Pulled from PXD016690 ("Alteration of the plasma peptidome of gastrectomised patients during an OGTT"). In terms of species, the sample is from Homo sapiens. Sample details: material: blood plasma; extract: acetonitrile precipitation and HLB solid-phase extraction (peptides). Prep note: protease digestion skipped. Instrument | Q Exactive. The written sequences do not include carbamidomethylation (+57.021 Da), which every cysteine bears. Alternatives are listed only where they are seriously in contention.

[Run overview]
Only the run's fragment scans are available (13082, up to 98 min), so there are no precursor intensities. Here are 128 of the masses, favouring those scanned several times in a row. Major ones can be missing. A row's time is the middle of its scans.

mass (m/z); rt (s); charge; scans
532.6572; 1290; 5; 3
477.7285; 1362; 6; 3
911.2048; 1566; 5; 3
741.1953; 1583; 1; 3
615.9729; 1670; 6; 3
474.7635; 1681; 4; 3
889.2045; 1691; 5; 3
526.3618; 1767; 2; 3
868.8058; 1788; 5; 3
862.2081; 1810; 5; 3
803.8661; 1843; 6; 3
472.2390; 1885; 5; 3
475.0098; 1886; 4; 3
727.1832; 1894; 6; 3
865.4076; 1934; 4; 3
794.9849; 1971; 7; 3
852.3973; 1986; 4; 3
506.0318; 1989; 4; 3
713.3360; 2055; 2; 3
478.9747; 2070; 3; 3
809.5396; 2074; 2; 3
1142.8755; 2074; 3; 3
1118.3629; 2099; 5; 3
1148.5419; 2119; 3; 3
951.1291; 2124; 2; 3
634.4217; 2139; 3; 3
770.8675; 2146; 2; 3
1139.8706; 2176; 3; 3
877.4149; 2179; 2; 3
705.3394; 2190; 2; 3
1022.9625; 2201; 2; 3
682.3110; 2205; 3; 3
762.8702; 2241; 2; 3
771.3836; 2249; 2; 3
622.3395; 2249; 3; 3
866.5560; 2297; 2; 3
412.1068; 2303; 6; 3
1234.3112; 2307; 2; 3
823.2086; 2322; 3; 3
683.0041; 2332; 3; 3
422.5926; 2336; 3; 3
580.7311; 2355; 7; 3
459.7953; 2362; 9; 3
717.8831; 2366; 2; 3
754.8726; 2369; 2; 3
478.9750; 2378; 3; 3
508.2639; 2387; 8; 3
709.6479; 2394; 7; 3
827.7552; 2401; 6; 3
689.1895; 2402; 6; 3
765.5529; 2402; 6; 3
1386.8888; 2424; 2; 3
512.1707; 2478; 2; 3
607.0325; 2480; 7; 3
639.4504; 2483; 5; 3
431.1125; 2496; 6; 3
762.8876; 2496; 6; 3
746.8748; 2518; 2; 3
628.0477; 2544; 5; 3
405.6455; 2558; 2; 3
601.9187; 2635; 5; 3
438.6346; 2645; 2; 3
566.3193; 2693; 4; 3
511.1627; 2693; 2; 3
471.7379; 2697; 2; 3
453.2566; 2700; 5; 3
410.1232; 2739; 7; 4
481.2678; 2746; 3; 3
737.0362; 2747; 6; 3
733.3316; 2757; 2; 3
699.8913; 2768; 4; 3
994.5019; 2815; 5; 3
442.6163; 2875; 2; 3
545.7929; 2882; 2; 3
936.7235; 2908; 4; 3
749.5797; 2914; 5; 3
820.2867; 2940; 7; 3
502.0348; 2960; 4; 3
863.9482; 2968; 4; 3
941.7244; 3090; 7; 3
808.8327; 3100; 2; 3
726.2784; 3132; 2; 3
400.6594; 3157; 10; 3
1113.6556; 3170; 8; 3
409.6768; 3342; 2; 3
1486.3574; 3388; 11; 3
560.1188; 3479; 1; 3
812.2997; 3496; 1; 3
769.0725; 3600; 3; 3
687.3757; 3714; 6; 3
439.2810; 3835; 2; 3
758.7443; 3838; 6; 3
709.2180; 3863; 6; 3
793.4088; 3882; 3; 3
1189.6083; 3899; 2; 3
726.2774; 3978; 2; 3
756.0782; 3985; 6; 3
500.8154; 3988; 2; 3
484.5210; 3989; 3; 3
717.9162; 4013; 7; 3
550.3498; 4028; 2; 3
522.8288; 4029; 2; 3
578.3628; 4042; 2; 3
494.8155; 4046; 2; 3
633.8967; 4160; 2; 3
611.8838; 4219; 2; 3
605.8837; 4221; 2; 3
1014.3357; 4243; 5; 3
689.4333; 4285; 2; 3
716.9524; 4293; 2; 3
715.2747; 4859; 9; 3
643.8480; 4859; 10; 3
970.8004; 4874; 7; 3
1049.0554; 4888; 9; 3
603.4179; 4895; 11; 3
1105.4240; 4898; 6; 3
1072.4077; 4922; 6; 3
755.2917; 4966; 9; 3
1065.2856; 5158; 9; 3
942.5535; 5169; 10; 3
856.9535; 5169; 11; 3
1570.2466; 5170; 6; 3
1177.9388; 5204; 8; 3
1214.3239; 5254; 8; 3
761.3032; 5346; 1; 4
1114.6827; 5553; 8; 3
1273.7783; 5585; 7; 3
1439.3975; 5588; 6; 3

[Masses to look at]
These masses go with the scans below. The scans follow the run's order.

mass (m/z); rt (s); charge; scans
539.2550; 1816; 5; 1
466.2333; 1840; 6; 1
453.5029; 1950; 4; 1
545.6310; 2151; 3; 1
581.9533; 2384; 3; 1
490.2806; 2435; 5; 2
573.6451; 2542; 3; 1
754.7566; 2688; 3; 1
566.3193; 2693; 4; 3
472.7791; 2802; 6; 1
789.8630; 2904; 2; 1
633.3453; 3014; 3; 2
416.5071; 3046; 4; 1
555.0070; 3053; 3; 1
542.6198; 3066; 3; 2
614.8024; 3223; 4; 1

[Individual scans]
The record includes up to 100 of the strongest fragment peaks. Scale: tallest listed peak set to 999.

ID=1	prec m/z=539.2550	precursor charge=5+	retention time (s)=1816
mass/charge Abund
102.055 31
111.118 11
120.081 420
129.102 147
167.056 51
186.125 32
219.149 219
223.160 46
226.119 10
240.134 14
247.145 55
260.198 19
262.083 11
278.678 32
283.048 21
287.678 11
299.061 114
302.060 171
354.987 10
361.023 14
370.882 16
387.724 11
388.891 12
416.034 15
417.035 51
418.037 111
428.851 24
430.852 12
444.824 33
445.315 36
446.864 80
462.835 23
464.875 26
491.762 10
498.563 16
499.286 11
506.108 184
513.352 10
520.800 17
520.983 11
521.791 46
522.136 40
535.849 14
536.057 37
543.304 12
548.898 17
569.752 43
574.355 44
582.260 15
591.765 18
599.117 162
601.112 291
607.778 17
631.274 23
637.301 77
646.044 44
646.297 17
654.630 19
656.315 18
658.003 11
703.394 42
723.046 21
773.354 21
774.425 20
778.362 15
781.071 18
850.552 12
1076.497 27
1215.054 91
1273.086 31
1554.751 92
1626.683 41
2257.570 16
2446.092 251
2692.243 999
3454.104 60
Assignments:
- y2 +KL, 260.198
- y4 +GK, 445.315
- y4(2+), 223.160
- y5 +E, 574.355
- y5(2+), 287.678
- y6 +E, 703.394
- y7 +A, 774.425
- y7(2+), 387.724
- y11(2+), 656.315
- y13 +DK, 1554.751
- y20, 2446.092
- y21(2+) +V, 1273.086
- b2 +FV, 247.145
- b9(2+), 569.752
- y5-H2O(2+), 278.678
- y20-NH3(2+), 1215.054
- b5-H2O, 646.297
- a2, 219.149
- p-NH3(5+), 535.849
- p, 2692.243
- Imm-E, 102.055
- Imm-F, 120.081
Top hit: FVEKCCKADDKETCFAEEGKKL
Confidence: strong, 90%

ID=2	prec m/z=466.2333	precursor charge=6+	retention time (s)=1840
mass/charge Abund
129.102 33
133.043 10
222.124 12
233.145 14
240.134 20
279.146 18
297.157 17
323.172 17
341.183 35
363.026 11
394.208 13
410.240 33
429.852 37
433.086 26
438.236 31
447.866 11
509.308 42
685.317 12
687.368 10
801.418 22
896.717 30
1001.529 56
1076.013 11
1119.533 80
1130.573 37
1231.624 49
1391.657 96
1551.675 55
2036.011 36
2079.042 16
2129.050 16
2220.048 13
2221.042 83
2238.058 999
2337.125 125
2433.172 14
Assignments:
- y6, 801.418
- y8 +SL, 1001.529
- y9 +E, 1130.573
- y10 +T, 1231.624
- y11 +C, 1391.657
- y12 +C, 1551.675
- y16, 2036.011
- y17(2+) +D, 1076.013
- y18 +S, 2238.058
- y18(2+), 1119.533
- y19 +V, 2337.125
- y5-NH3, 685.317
- y18-H2O, 2220.048
- y18-NH3, 2221.042
- b2-H2O, 240.134
- b3-H2O, 341.183
- b4-H2O, 438.236
- Imm-C(cam), 133.043
Top hit: EKTPVSDRVTKCCTESLVNRRPC
Confidence: strong, 90%

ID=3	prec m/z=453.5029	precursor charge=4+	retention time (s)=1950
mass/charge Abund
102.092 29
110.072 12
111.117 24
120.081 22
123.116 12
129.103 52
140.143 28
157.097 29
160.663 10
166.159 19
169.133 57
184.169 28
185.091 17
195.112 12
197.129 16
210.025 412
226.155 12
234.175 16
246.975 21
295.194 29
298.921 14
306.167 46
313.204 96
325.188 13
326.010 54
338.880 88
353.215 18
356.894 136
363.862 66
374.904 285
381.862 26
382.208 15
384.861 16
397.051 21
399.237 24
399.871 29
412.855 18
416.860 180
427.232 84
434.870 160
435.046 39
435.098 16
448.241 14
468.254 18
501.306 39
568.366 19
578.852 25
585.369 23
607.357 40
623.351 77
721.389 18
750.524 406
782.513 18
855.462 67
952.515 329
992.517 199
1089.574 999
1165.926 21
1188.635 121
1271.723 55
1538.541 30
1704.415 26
Assignments:
- y7(2+), 448.241
- y8 +P, 992.517
- y9 +P, 1089.574
- y9(3+), 363.862
- y10 +V, 1188.635
- y13(2+) +GPV, 721.389
- b2 +VG, 157.097
- b6, 427.232
- b8 +PV, 623.351
- a2, 129.103
- a6, 399.237
- int. AGPV, 325.188
- int. GPVV, 353.215
- Imm-H, 110.072
Top hit: VGAAAGPVVPPCPGRIRH
Confidence: strong, 90%

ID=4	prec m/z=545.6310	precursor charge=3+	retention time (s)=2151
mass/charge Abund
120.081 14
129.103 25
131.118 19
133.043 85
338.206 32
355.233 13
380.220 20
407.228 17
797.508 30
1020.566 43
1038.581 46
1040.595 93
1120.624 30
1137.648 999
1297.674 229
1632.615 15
Assignments:
- y7, 797.508
- y10 +GGE, 1040.595
- y11 +P, 1137.648
- y12 +C, 1297.674
- b3 +[-17.0265]-QLL, 338.206
- y11-NH3, 1120.624
- Imm-C(cam), 133.043
Top hit: [-17.0265]-QLLCPGGEAPRARKV
Confidence: strong, 90%

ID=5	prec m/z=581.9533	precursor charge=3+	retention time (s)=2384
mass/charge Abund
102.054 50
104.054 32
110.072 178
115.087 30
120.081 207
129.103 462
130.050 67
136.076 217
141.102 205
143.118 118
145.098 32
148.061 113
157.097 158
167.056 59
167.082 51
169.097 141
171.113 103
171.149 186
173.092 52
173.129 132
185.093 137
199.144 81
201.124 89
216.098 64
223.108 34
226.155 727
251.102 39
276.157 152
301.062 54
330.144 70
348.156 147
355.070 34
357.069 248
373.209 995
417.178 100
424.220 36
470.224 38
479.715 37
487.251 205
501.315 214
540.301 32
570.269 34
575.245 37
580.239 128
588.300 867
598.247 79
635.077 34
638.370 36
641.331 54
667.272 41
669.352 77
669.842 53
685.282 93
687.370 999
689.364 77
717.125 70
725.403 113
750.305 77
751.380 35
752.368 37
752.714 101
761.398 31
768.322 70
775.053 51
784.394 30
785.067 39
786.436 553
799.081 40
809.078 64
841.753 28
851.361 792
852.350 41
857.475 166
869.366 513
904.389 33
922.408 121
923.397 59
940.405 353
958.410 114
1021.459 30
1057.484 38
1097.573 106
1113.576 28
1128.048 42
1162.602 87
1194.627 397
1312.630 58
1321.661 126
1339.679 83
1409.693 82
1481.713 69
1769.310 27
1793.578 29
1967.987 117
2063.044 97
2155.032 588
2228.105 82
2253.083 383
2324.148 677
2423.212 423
Assignments:
- y1 +E, 148.061
- y2 +K, 276.157
- y3 +P, 373.209
- y4 +N, 487.251
- y5 +T, 588.300
- y6 +V, 687.370
- y7 +V, 786.436
- y8 +A, 857.475
- b2 +SP, 185.093
- b3 +Y, 348.156
- b5 +SY, 598.247
- b6 +S, 685.282
- b9 +TTA, 958.410
- b10 +V, 1057.484
- y1-H2O, 130.050
- y4-NH3, 470.224
- y6-H2O, 669.352
- b2-H2O, 167.082
- b3-H2O, 330.144
- b4-H2O, 417.178
- b5-H2O, 580.239
- b6-H2O, 667.272
- b7-H2O, 768.322
- b8-H2O, 869.366
- b9-H2O, 940.405
- a2, 157.097
- int. AV-CO, 143.118
- int. TA-CO, 145.098
- int. AV, 171.113
- int. VV-CO, 171.149
- int. TA, 173.092
- int. VT-CO, 173.129
- int. VV, 199.144
- int. VT, 201.124
- int. TN, 216.098
- int. YS-CO, 223.108
- int. PK, 226.155
- int. YS, 251.102
- Imm-E, 102.054
- Imm-Y, 136.076
Top hit: SPYSYSTTAVVTNPKE
Confidence: very strong, 99%

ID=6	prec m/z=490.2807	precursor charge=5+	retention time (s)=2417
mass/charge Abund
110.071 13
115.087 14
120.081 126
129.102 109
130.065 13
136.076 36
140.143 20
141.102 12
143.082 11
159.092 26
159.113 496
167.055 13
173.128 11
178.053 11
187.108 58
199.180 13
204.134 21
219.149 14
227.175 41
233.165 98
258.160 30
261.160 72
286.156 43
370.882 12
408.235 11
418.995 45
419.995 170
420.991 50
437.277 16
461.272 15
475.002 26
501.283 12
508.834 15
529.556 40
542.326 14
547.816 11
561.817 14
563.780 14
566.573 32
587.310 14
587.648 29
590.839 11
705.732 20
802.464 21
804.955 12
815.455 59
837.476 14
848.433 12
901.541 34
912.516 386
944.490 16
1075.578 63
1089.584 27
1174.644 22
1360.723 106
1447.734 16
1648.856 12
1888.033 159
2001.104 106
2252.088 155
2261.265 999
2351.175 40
Assignments:
- y2 +KG, 204.134
- y4 +KE, 461.272
- y7 +PEK, 815.455
- y7(2+), 408.235
- y8 +P, 912.516
- y9 +Y, 1075.578
- y10 +V, 1174.644
- y11 +W, 1360.723
- y15(3+), 587.310
- y16 +K, 1888.033
- y17 +I, 2001.104
- y19 +FL, 2261.265
- b2 +SV, 187.108
- b18(3+), 705.732
- b5-H2O, 542.326
- a2, 159.113
- int. LI-CO, 199.180
- int. LI, 227.175
- int. FL-CO, 233.165
- int. VW-CO, 258.160
- int. FL, 261.160
- int. VW, 286.156
- Imm-F, 120.081
- Imm-Y, 136.076
- Imm-W, 159.092
- y15(3+) iso1, 587.648
Top hit: SVFLIKGDKVWVYPPEKKEKG
Confidence: very strong, 99%

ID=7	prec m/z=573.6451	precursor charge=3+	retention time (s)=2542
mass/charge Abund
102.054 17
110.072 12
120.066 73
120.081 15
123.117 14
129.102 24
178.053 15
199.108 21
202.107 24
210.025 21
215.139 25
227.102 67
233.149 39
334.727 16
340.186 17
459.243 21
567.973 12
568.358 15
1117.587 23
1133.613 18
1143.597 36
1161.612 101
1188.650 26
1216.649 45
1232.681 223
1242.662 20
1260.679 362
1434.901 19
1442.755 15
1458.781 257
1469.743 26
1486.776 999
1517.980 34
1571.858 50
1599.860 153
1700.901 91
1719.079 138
Assignments:
- y1 +T, 120.066
- y2 +L, 233.149
- y4 +PE, 459.243
- b10, 1161.612
- b11 +V, 1260.679
- b13 +PE, 1486.776
- b14 +L, 1599.860
- y1-H2O, 102.054
- y2-H2O, 215.139
- b10-H2O, 1143.597
- b11-H2O, 1242.662
- b13-NH3, 1469.743
- a10, 1133.613
- a11, 1232.681
- a13, 1458.781
- a14, 1571.858
- p-NH3(3+), 567.973
- int. PE-CO, 199.108
- int. PE, 227.102
- int. PEL, 340.186
Top hit: RGSQQYRALTVPELT
Confidence: strong, 90%

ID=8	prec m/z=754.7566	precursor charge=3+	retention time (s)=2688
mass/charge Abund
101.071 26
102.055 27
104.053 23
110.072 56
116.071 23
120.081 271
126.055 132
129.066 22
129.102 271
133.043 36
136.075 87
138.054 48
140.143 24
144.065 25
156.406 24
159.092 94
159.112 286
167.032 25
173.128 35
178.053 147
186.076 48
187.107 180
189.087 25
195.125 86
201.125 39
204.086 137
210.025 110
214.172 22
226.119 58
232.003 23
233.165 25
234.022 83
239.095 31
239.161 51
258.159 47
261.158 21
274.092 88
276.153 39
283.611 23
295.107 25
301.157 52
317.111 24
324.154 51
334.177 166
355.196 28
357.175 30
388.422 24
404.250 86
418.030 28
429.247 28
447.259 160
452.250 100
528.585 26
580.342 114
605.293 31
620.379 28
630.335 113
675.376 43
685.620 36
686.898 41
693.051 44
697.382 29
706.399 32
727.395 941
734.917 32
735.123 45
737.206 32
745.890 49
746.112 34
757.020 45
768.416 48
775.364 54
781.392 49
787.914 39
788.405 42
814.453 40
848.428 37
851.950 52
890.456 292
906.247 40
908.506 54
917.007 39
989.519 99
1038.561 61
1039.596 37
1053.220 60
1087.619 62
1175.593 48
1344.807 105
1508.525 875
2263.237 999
Compared with scan 6, this peptide measures about 185.12 Da lighter. The peaks in common include that scan's b2. Shifted by that mass: that scan's y4 to 276.153 (y2 here), y7 to 630.335 (y5 here), y8 to 727.395 (y6 here), y9 to 890.456 (y7 here), y10 to 989.519 (y8 here).
Assignments:
- y2 +KE, 276.153
- y3 +K, 404.250
- y5 +PE, 630.335
- y6 +P, 727.395
- y7 +Y, 890.456
- y8 +V, 989.519
- y9 +W, 1175.593
- y13(2+), 787.914
- y14(2+) +K, 851.950
- y15(2+) +I, 908.506
- y17(2+) +FL, 1038.561
- b2 +SV, 187.107
- b3 +F, 334.177
- b4 +L, 447.259
- b12(2+), 686.898
- b13(2+) +Y, 768.416
- y6-H2O(2+), 355.196
- b4-H2O, 429.247
- a2, 159.112
- int. PPE, 324.154
- int. PPEK, 452.250
- int. PPEKK, 580.342
- Imm-E, 102.055
- Imm-F, 120.081
- Imm-Y, 136.075
- Imm-W, 159.092
Top hit: SVFLIKGDKVWVYPPEKKE
Confidence: very strong, 99%

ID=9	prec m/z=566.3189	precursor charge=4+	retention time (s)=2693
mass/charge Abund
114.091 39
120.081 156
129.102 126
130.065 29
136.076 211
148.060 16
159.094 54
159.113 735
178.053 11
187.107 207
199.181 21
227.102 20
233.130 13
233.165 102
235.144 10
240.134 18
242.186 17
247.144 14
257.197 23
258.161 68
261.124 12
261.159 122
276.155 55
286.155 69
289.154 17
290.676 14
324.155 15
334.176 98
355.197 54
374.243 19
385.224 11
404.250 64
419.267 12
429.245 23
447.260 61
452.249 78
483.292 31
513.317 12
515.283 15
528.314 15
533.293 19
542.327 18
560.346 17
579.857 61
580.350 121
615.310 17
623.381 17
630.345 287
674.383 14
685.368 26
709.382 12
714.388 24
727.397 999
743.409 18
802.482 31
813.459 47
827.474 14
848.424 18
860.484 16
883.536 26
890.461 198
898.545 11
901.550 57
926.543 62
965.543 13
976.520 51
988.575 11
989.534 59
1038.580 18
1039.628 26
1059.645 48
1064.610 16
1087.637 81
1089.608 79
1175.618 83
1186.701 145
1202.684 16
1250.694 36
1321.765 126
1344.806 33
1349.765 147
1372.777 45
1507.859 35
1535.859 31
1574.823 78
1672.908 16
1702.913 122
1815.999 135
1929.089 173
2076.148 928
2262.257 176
Same neutral mass as scan 8, in a different charge state and at about the same time. Recurring here: scan 8's y2, y3, y5, y6, y7, y8, y9 and y17(2+).
Assignments:
- y1 +E, 148.060
- y2 +K, 276.155
- y3 +K, 404.250
- y4 +E, 533.293
- y5 +P, 630.345
- y6 +P, 727.397
- y7 +Y, 890.461
- y8 +V, 989.534
- y9 +W, 1175.618
- y13, 1574.823
- y14 +K, 1702.913
- y15 +I, 1815.999
- y16 +L, 1929.089
- y17 +F, 2076.148
- y17(2+), 1038.580
- b2 +SV, 187.107
- b3 +F, 334.176
- b4 +L, 447.260
- b5 +I, 560.346
- b8 +KGD, 860.484
- b9 +K, 988.575
- b13, 1535.859
- y4-H2O, 515.283
- y6-H2O, 709.382
- y6-H2O(2+), 355.197
- b4-H2O, 429.245
- a2, 159.113
- a4, 419.267
- a13, 1507.859
- p, 2262.257
- int. PE, 227.102
- int. YP-CO, 233.130
- int. FL-CO, 233.165
- int. IK, 242.186
- int. VF, 247.144
- int. KK, 257.197
- int. VW-CO, 258.161
- int. YP, 261.124
- int. FL, 261.159
- int. VW, 286.155
- int. PPE, 324.155
- int. FLI, 374.243
- int. VWV, 385.224
- int. PPEK, 452.249
- int. PEKK, 483.292
- int. KVWV, 513.317
- Imm-F, 120.081
- Imm-Y, 136.076
- Imm-W, 159.094
Top hit: SVFLIKGDKVWVYPPEKKE
Confidence: very strong, 99%

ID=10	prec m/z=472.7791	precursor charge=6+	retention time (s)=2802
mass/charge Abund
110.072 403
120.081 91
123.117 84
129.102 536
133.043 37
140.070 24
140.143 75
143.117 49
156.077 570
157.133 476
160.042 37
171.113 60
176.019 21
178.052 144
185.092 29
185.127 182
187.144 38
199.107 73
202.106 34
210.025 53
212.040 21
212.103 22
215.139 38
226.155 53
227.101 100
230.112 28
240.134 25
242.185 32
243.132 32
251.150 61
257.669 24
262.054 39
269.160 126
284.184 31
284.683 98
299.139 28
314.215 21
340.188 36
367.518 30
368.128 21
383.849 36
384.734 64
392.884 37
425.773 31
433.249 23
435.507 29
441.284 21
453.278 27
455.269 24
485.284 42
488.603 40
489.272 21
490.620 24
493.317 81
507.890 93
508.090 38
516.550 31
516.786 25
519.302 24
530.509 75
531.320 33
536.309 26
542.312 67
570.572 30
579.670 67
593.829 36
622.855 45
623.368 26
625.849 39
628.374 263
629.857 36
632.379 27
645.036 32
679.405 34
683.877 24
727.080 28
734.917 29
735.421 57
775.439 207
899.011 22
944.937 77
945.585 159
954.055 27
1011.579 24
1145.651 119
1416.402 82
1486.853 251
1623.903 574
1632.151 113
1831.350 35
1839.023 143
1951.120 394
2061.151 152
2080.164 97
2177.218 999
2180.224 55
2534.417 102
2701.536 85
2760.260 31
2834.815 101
Assignments:
- y1 +H, 156.077
- y2 +L, 269.160
- y4 +HI, 519.302
- y5 +L, 632.379
- y8(2+) +PKK, 493.317
- y9 +C, 1145.651
- y11(2+) +IV, 679.405
- y11(3+), 453.278
- y12 +E, 1486.853
- y13 +H, 1623.903
- y14(3+) +L, 579.670
- y16 +LT, 1951.120
- y17 +E, 2080.164
- y18 +P, 2177.218
- y21 +KQT, 2534.417
- b2 +IA, 185.127
- y2-H2O, 251.150
- y12-H2O(2+), 734.917
- y12-NH3(2+), 735.421
- y23-NH3, 2701.536
- a2, 157.133
- int. TP-CO, 171.113
- int. LT-CO, 187.144
- int. TP, 199.107
- int. QT-H2O, 212.103
- int. LT, 215.139
- int. PK, 226.155
- int. PE, 227.101
- int. QT, 230.112
- int. IK, 242.185
- int. EL, 243.132
- Imm-H, 110.072
- Imm-C(cam), 133.043
Top hit: IAIKQTPELTLHEIVCPKKLHILH
Confidence: very strong, 99%

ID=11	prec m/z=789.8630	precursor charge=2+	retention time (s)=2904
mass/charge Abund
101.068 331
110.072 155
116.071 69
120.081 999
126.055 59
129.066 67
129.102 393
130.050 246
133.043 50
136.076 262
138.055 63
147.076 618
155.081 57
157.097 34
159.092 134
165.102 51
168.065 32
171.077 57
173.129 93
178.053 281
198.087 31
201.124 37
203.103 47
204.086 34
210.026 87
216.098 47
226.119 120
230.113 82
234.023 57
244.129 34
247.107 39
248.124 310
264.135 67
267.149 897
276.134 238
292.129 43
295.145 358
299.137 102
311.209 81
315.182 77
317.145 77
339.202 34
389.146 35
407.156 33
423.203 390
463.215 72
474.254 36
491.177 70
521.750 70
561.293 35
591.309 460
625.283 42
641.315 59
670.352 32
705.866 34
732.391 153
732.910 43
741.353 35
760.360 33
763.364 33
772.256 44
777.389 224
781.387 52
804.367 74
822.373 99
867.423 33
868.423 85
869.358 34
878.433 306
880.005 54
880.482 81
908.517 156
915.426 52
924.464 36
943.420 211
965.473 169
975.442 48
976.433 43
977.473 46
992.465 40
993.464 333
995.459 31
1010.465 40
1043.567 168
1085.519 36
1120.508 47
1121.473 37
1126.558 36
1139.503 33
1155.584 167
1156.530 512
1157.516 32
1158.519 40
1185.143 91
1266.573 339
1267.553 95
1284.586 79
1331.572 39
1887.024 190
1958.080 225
Assignments:
- y1 +Q, 147.076
- y2 +T, 248.124
- y4 +QS, 463.215
- y5 +K, 591.309
- y6 +W, 777.389
- y7 +T, 878.433
- y8 +D, 993.464
- y9 +Y, 1156.530
- y10 +Q, 1284.586
- b2 +FF, 295.145
- b3 +Q, 423.203
- y1-H2O, 129.066
- y1-NH3, 130.050
- y2-H2O, 230.113
- y3-H2O, 317.145
- y6-NH3, 760.360
- y8-NH3, 976.433
- y9-NH3, 1139.503
- y10-H2O, 1266.573
- y10-NH3, 1267.553
- a2, 267.149
- int. QS-H2O, 198.087
- int. QS, 216.098
- int. QY-CO, 264.135
- int. FQ, 276.134
- int. QY, 292.129
- int. WK, 315.182
- int. QYD, 407.156
- Imm-F, 120.081
- Imm-Y, 136.076
- Imm-W, 159.092
Top hit: FFQYDTWKQSTQ
Confidence: very strong, 99%

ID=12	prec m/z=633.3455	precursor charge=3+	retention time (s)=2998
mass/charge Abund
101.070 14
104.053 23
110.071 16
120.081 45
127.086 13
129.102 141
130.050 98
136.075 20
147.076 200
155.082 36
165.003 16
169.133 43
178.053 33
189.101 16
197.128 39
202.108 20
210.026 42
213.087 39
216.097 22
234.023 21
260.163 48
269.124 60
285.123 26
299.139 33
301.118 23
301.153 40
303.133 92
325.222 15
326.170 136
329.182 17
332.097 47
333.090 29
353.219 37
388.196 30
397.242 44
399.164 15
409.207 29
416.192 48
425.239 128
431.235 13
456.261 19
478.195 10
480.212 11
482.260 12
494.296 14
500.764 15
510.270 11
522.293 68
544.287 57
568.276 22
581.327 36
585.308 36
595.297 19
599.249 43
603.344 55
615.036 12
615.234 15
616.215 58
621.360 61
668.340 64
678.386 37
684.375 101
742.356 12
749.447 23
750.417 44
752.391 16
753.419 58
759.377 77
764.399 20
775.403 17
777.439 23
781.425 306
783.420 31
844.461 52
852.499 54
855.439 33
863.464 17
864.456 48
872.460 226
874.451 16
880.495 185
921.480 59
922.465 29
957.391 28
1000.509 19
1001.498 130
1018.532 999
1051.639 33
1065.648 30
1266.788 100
Assignments:
- y1 +Q, 147.076
- y2 +L, 260.163
- y5 +KSQ, 603.344
- y6 +F, 750.417
- y7 +N, 864.456
- y8 +G, 921.480
- y9 +P, 1018.532
- b4, 456.261
- b6 +PD, 668.340
- b7 +L, 781.425
- b8 +V, 880.495
- y1-NH3, 130.050
- y9-H2O, 1000.509
- y9-NH3, 1001.498
- y9-H2O(2+), 500.764
- b7-NH3, 764.399
- b8-NH3, 863.464
- a8, 852.499
- int. PG-CO, 127.086
- int. PG, 155.082
- int. PV-CO, 169.133
- int. PV, 197.128
- int. PD, 213.087
- int. SQ, 216.097
- int. PGN, 269.124
- int. KPV, 325.222
- int. PDL, 326.170
- int. SQL, 329.182
- int. PVPD, 409.207
- int. PGNF, 416.192
- int. VPDL, 425.239
- int. PVPDL, 522.293
- int. PGNFK, 544.287
- int. PVPDLV, 621.360
- Imm-Q, 101.070
- Imm-M, 104.053
- Imm-F, 120.081
Top hit: MKPVPDLVPGNFKSQLQ
Confidence: very strong, 99%

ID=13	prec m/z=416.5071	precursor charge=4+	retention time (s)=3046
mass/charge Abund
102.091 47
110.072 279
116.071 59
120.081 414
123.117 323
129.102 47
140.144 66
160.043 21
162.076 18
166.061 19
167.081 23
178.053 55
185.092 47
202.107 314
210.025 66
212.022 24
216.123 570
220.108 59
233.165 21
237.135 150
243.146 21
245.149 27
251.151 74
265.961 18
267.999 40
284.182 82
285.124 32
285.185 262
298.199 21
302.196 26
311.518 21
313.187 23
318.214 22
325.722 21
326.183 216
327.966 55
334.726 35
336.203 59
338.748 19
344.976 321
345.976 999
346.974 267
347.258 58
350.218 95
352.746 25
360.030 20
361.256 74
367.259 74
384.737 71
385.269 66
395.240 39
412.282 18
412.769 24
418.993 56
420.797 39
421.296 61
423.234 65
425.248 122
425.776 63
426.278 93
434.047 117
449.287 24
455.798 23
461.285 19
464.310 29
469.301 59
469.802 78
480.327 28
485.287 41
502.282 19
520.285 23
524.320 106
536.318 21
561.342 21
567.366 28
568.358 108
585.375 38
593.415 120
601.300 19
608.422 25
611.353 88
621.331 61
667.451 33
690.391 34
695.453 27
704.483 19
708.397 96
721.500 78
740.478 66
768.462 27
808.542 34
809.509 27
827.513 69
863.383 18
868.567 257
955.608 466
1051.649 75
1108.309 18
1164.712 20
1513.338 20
Assignments:
- y3 +HLG, 326.183
- y4 +V, 425.248
- y5 +V, 524.320
- y6 +S, 611.353
- y7 +P, 708.397
- b5, 608.422
- b6 +L, 721.500
- b6(2+), 361.256
- b7 +F, 868.567
- b8 +S, 955.608
- y7-H2O, 690.391
- b6-NH3, 704.483
- b6-NH3(2+), 352.746
- b7-NH3(2+), 426.278
- b8-H2O(2+), 469.301
- b8-NH3(2+), 469.802
- b10-H2O(2+), 561.342
- int. VVH, 336.203
- int. VHL, 350.218
- int. SVVH, 423.234
- int. VVHL, 449.287
- int. PRLL, 480.327
- int. PSVVH, 520.285
- int. PRLLL, 593.415
- int. PRLLLF, 740.478
- Imm-H, 110.072
- Imm-F, 120.081
Top hit: KPRLLLFSPSVVHLG
Confidence: very strong, 99%

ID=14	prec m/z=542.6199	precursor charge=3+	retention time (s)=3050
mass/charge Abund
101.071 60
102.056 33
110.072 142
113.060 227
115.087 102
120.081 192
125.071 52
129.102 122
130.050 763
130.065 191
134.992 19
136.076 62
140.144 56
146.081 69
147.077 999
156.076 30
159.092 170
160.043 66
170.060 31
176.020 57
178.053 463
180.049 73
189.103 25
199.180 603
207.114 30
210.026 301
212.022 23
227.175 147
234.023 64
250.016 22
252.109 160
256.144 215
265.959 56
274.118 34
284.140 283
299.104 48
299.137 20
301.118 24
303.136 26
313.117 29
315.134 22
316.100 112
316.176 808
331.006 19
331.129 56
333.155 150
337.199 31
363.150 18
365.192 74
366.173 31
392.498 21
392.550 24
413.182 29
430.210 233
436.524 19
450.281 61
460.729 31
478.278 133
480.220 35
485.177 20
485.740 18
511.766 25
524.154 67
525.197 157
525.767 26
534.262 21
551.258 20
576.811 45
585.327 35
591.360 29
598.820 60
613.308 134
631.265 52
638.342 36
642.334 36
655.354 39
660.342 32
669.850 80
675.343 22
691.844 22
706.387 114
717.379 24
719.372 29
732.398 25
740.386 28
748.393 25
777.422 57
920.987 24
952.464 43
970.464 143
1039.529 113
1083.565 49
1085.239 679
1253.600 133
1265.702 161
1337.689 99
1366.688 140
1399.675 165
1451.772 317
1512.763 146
Assignments:
- y1 +Q, 147.077
- y2 +W, 333.155
- y3 +P, 430.210
- y8(2+), 460.729
- y13, 1399.675
- y14 +L, 1512.763
- b2 +IL, 227.175
- b5 +GGH, 478.278
- b6 +L, 591.360
- b7 +D, 706.387
- b8 +A, 777.422
- b12(2+), 598.820
- b14(2+) +PW, 740.386
- y1-NH3, 130.050
- y3-NH3, 413.182
- b13-H2O(2+), 638.342
- a2, 199.180
- a5, 450.281
- int. GGH, 252.109
- int. LGGH, 365.192
- Imm-Q, 101.071
- Imm-H, 110.072
- Imm-F, 120.081
- Imm-W, 159.092
Top hit: ILGGHLDAKGSFPWQ
Confidence: very strong, 99%

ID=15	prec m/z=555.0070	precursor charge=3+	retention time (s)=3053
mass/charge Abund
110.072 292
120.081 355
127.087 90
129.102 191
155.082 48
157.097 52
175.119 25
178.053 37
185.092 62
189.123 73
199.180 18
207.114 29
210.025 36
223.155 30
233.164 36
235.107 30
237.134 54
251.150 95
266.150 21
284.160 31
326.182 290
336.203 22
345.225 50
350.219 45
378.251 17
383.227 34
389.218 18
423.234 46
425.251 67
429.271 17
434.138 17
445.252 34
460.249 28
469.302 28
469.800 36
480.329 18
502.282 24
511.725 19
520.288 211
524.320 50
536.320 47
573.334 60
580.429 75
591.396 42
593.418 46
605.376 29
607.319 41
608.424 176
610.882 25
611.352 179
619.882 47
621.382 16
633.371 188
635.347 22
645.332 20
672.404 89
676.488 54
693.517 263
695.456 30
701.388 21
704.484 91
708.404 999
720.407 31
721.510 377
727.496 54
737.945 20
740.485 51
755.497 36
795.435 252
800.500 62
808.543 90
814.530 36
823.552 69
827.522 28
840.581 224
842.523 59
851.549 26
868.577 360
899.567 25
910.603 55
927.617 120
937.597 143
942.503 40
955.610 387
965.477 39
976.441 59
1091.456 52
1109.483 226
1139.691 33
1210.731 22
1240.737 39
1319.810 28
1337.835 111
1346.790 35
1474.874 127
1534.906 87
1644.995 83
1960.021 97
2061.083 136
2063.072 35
Same neutral mass as scan 13, at another charge and at about the same time. The peaks in common include scan 13's b6, b7, b8, y3, y4, y5, y6 and y7.
Assignments:
- y2 +LG, 189.123
- y3 +H, 326.182
- y4 +V, 425.251
- y5 +V, 524.320
- y6 +S, 611.352
- y7 +P, 708.404
- y8 +S, 795.435
- y9 +F, 942.503
- y14, 1534.906
- b5, 608.424
- b6 +L, 721.510
- b7 +F, 868.577
- b8 +S, 955.610
- b10 +PS, 1139.691
- b11(2+) +V, 619.882
- b12 +V, 1337.835
- b13 +H, 1474.874
- b13(2+), 737.945
- y8-H2O(2+), 389.218
- b5-NH3, 591.396
- b6-NH3, 704.484
- b7-NH3, 851.549
- b8-H2O, 937.597
- b8-H2O(2+), 469.302
- b8-NH3(2+), 469.800
- b11-H2O(2+), 610.882
- b12-H2O, 1319.810
- a5, 580.429
- a6, 693.517
- a7, 840.581
- a8, 927.617
- int. SP-CO, 157.097
- int. SP, 185.092
- int. FS-CO, 207.114
- int. HL-CO, 223.155
- int. FS, 235.107
- int. VH, 237.134
- int. HL, 251.150
- int. PSV-H2O, 266.150
- int. PSV, 284.160
- int. VVH, 336.203
- int. VHL, 350.219
- int. PSVV, 383.227
- int. SVVH, 423.234
- int. PRLL, 480.329
- int. PSVVH, 520.288
- int. PSVVHL, 633.371
- int. PRLLLF, 740.485
- Imm-H, 110.072
- Imm-F, 120.081
Top hit: KPRLLLFSPSVVHLG
Confidence: very strong, 99%

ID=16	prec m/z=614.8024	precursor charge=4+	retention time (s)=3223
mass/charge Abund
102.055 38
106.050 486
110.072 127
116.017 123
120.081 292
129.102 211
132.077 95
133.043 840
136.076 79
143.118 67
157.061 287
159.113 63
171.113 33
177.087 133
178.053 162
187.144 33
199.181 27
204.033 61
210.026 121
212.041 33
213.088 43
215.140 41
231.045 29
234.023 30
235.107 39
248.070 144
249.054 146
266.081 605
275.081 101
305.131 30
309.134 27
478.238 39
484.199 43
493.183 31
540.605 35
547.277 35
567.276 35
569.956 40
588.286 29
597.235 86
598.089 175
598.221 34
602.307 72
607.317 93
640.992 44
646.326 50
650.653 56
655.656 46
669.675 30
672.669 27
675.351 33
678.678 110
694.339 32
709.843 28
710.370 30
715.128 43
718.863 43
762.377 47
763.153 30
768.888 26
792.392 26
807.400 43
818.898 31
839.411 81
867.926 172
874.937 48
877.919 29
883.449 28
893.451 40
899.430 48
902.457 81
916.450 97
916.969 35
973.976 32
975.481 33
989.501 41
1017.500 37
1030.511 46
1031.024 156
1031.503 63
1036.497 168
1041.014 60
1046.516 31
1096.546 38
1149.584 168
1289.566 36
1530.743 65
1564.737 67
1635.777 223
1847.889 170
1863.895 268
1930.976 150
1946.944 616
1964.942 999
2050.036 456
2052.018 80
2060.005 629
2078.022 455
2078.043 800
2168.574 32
Assignments:
- y1 +S, 106.050
- y2 +C, 266.081
- b2 +NC, 275.081
- b4 +FA, 493.183
- b6 +IR, 762.377
- b7 +H, 899.430
- b8 +F, 1046.516
- b9(2+) +E, 588.286
- b10 +N, 1289.566
- b12 +KF, 1564.737
- b13 +A, 1635.777
- b14(2+) +V, 867.926
- b15 +E, 1863.895
- b16 +T, 1964.942
- b16(3+), 655.656
- b17 +L, 2078.022
- y2-H2O, 248.070
- y10-H2O, 1149.584
- y14-NH3(2+), 839.411
- y15-H2O(2+), 916.969
- b16-H2O, 1946.944
- b16-H2O(2+), 973.976
- b17-H2O, 2060.005
- b17-H2O(2+), 1030.511
- b17-NH3(2+), 1031.024
- a17, 2050.036
- int. AV-CO, 143.118
- int. AV, 171.113
- int. TL-CO, 187.144
- int. TL, 215.140
- Imm-E, 102.055
- Imm-H, 110.072
- Imm-F, 120.081
- Imm-C(cam), 133.043
Top hit: NCFAIRHFENKFAVETLICS
Confidence: very strong, 99%

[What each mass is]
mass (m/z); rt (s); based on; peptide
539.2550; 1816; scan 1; FVEKCCKADDKETCFAEEGKKL
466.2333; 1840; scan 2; EKTPVSDRVTKCCTESLVNRRPC
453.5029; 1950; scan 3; VGAAAGPVVPPCPGRIRH
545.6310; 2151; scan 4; [-17.0265]-QLLCPGGEAPRARKV
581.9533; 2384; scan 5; SPYSYSTTAVVTNPKE
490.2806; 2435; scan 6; SVFLIKGDKVWVYPPEKKEKG
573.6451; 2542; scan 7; RGSQQYRALTVPELT
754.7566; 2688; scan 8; SVFLIKGDKVWVYPPEKKE
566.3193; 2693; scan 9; SVFLIKGDKVWVYPPEKKE
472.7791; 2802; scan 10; IAIKQTPELTLHEIVCPKKLHILH
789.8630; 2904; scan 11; FFQYDTWKQSTQ
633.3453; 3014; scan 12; MKPVPDLVPGNFKSQLQ
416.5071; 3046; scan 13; KPRLLLFSPSVVHLG
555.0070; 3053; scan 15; KPRLLLFSPSVVHLG
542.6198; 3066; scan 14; ILGGHLDAKGSFPWQ
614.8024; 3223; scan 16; NCFAIRHFENKFAVETLICS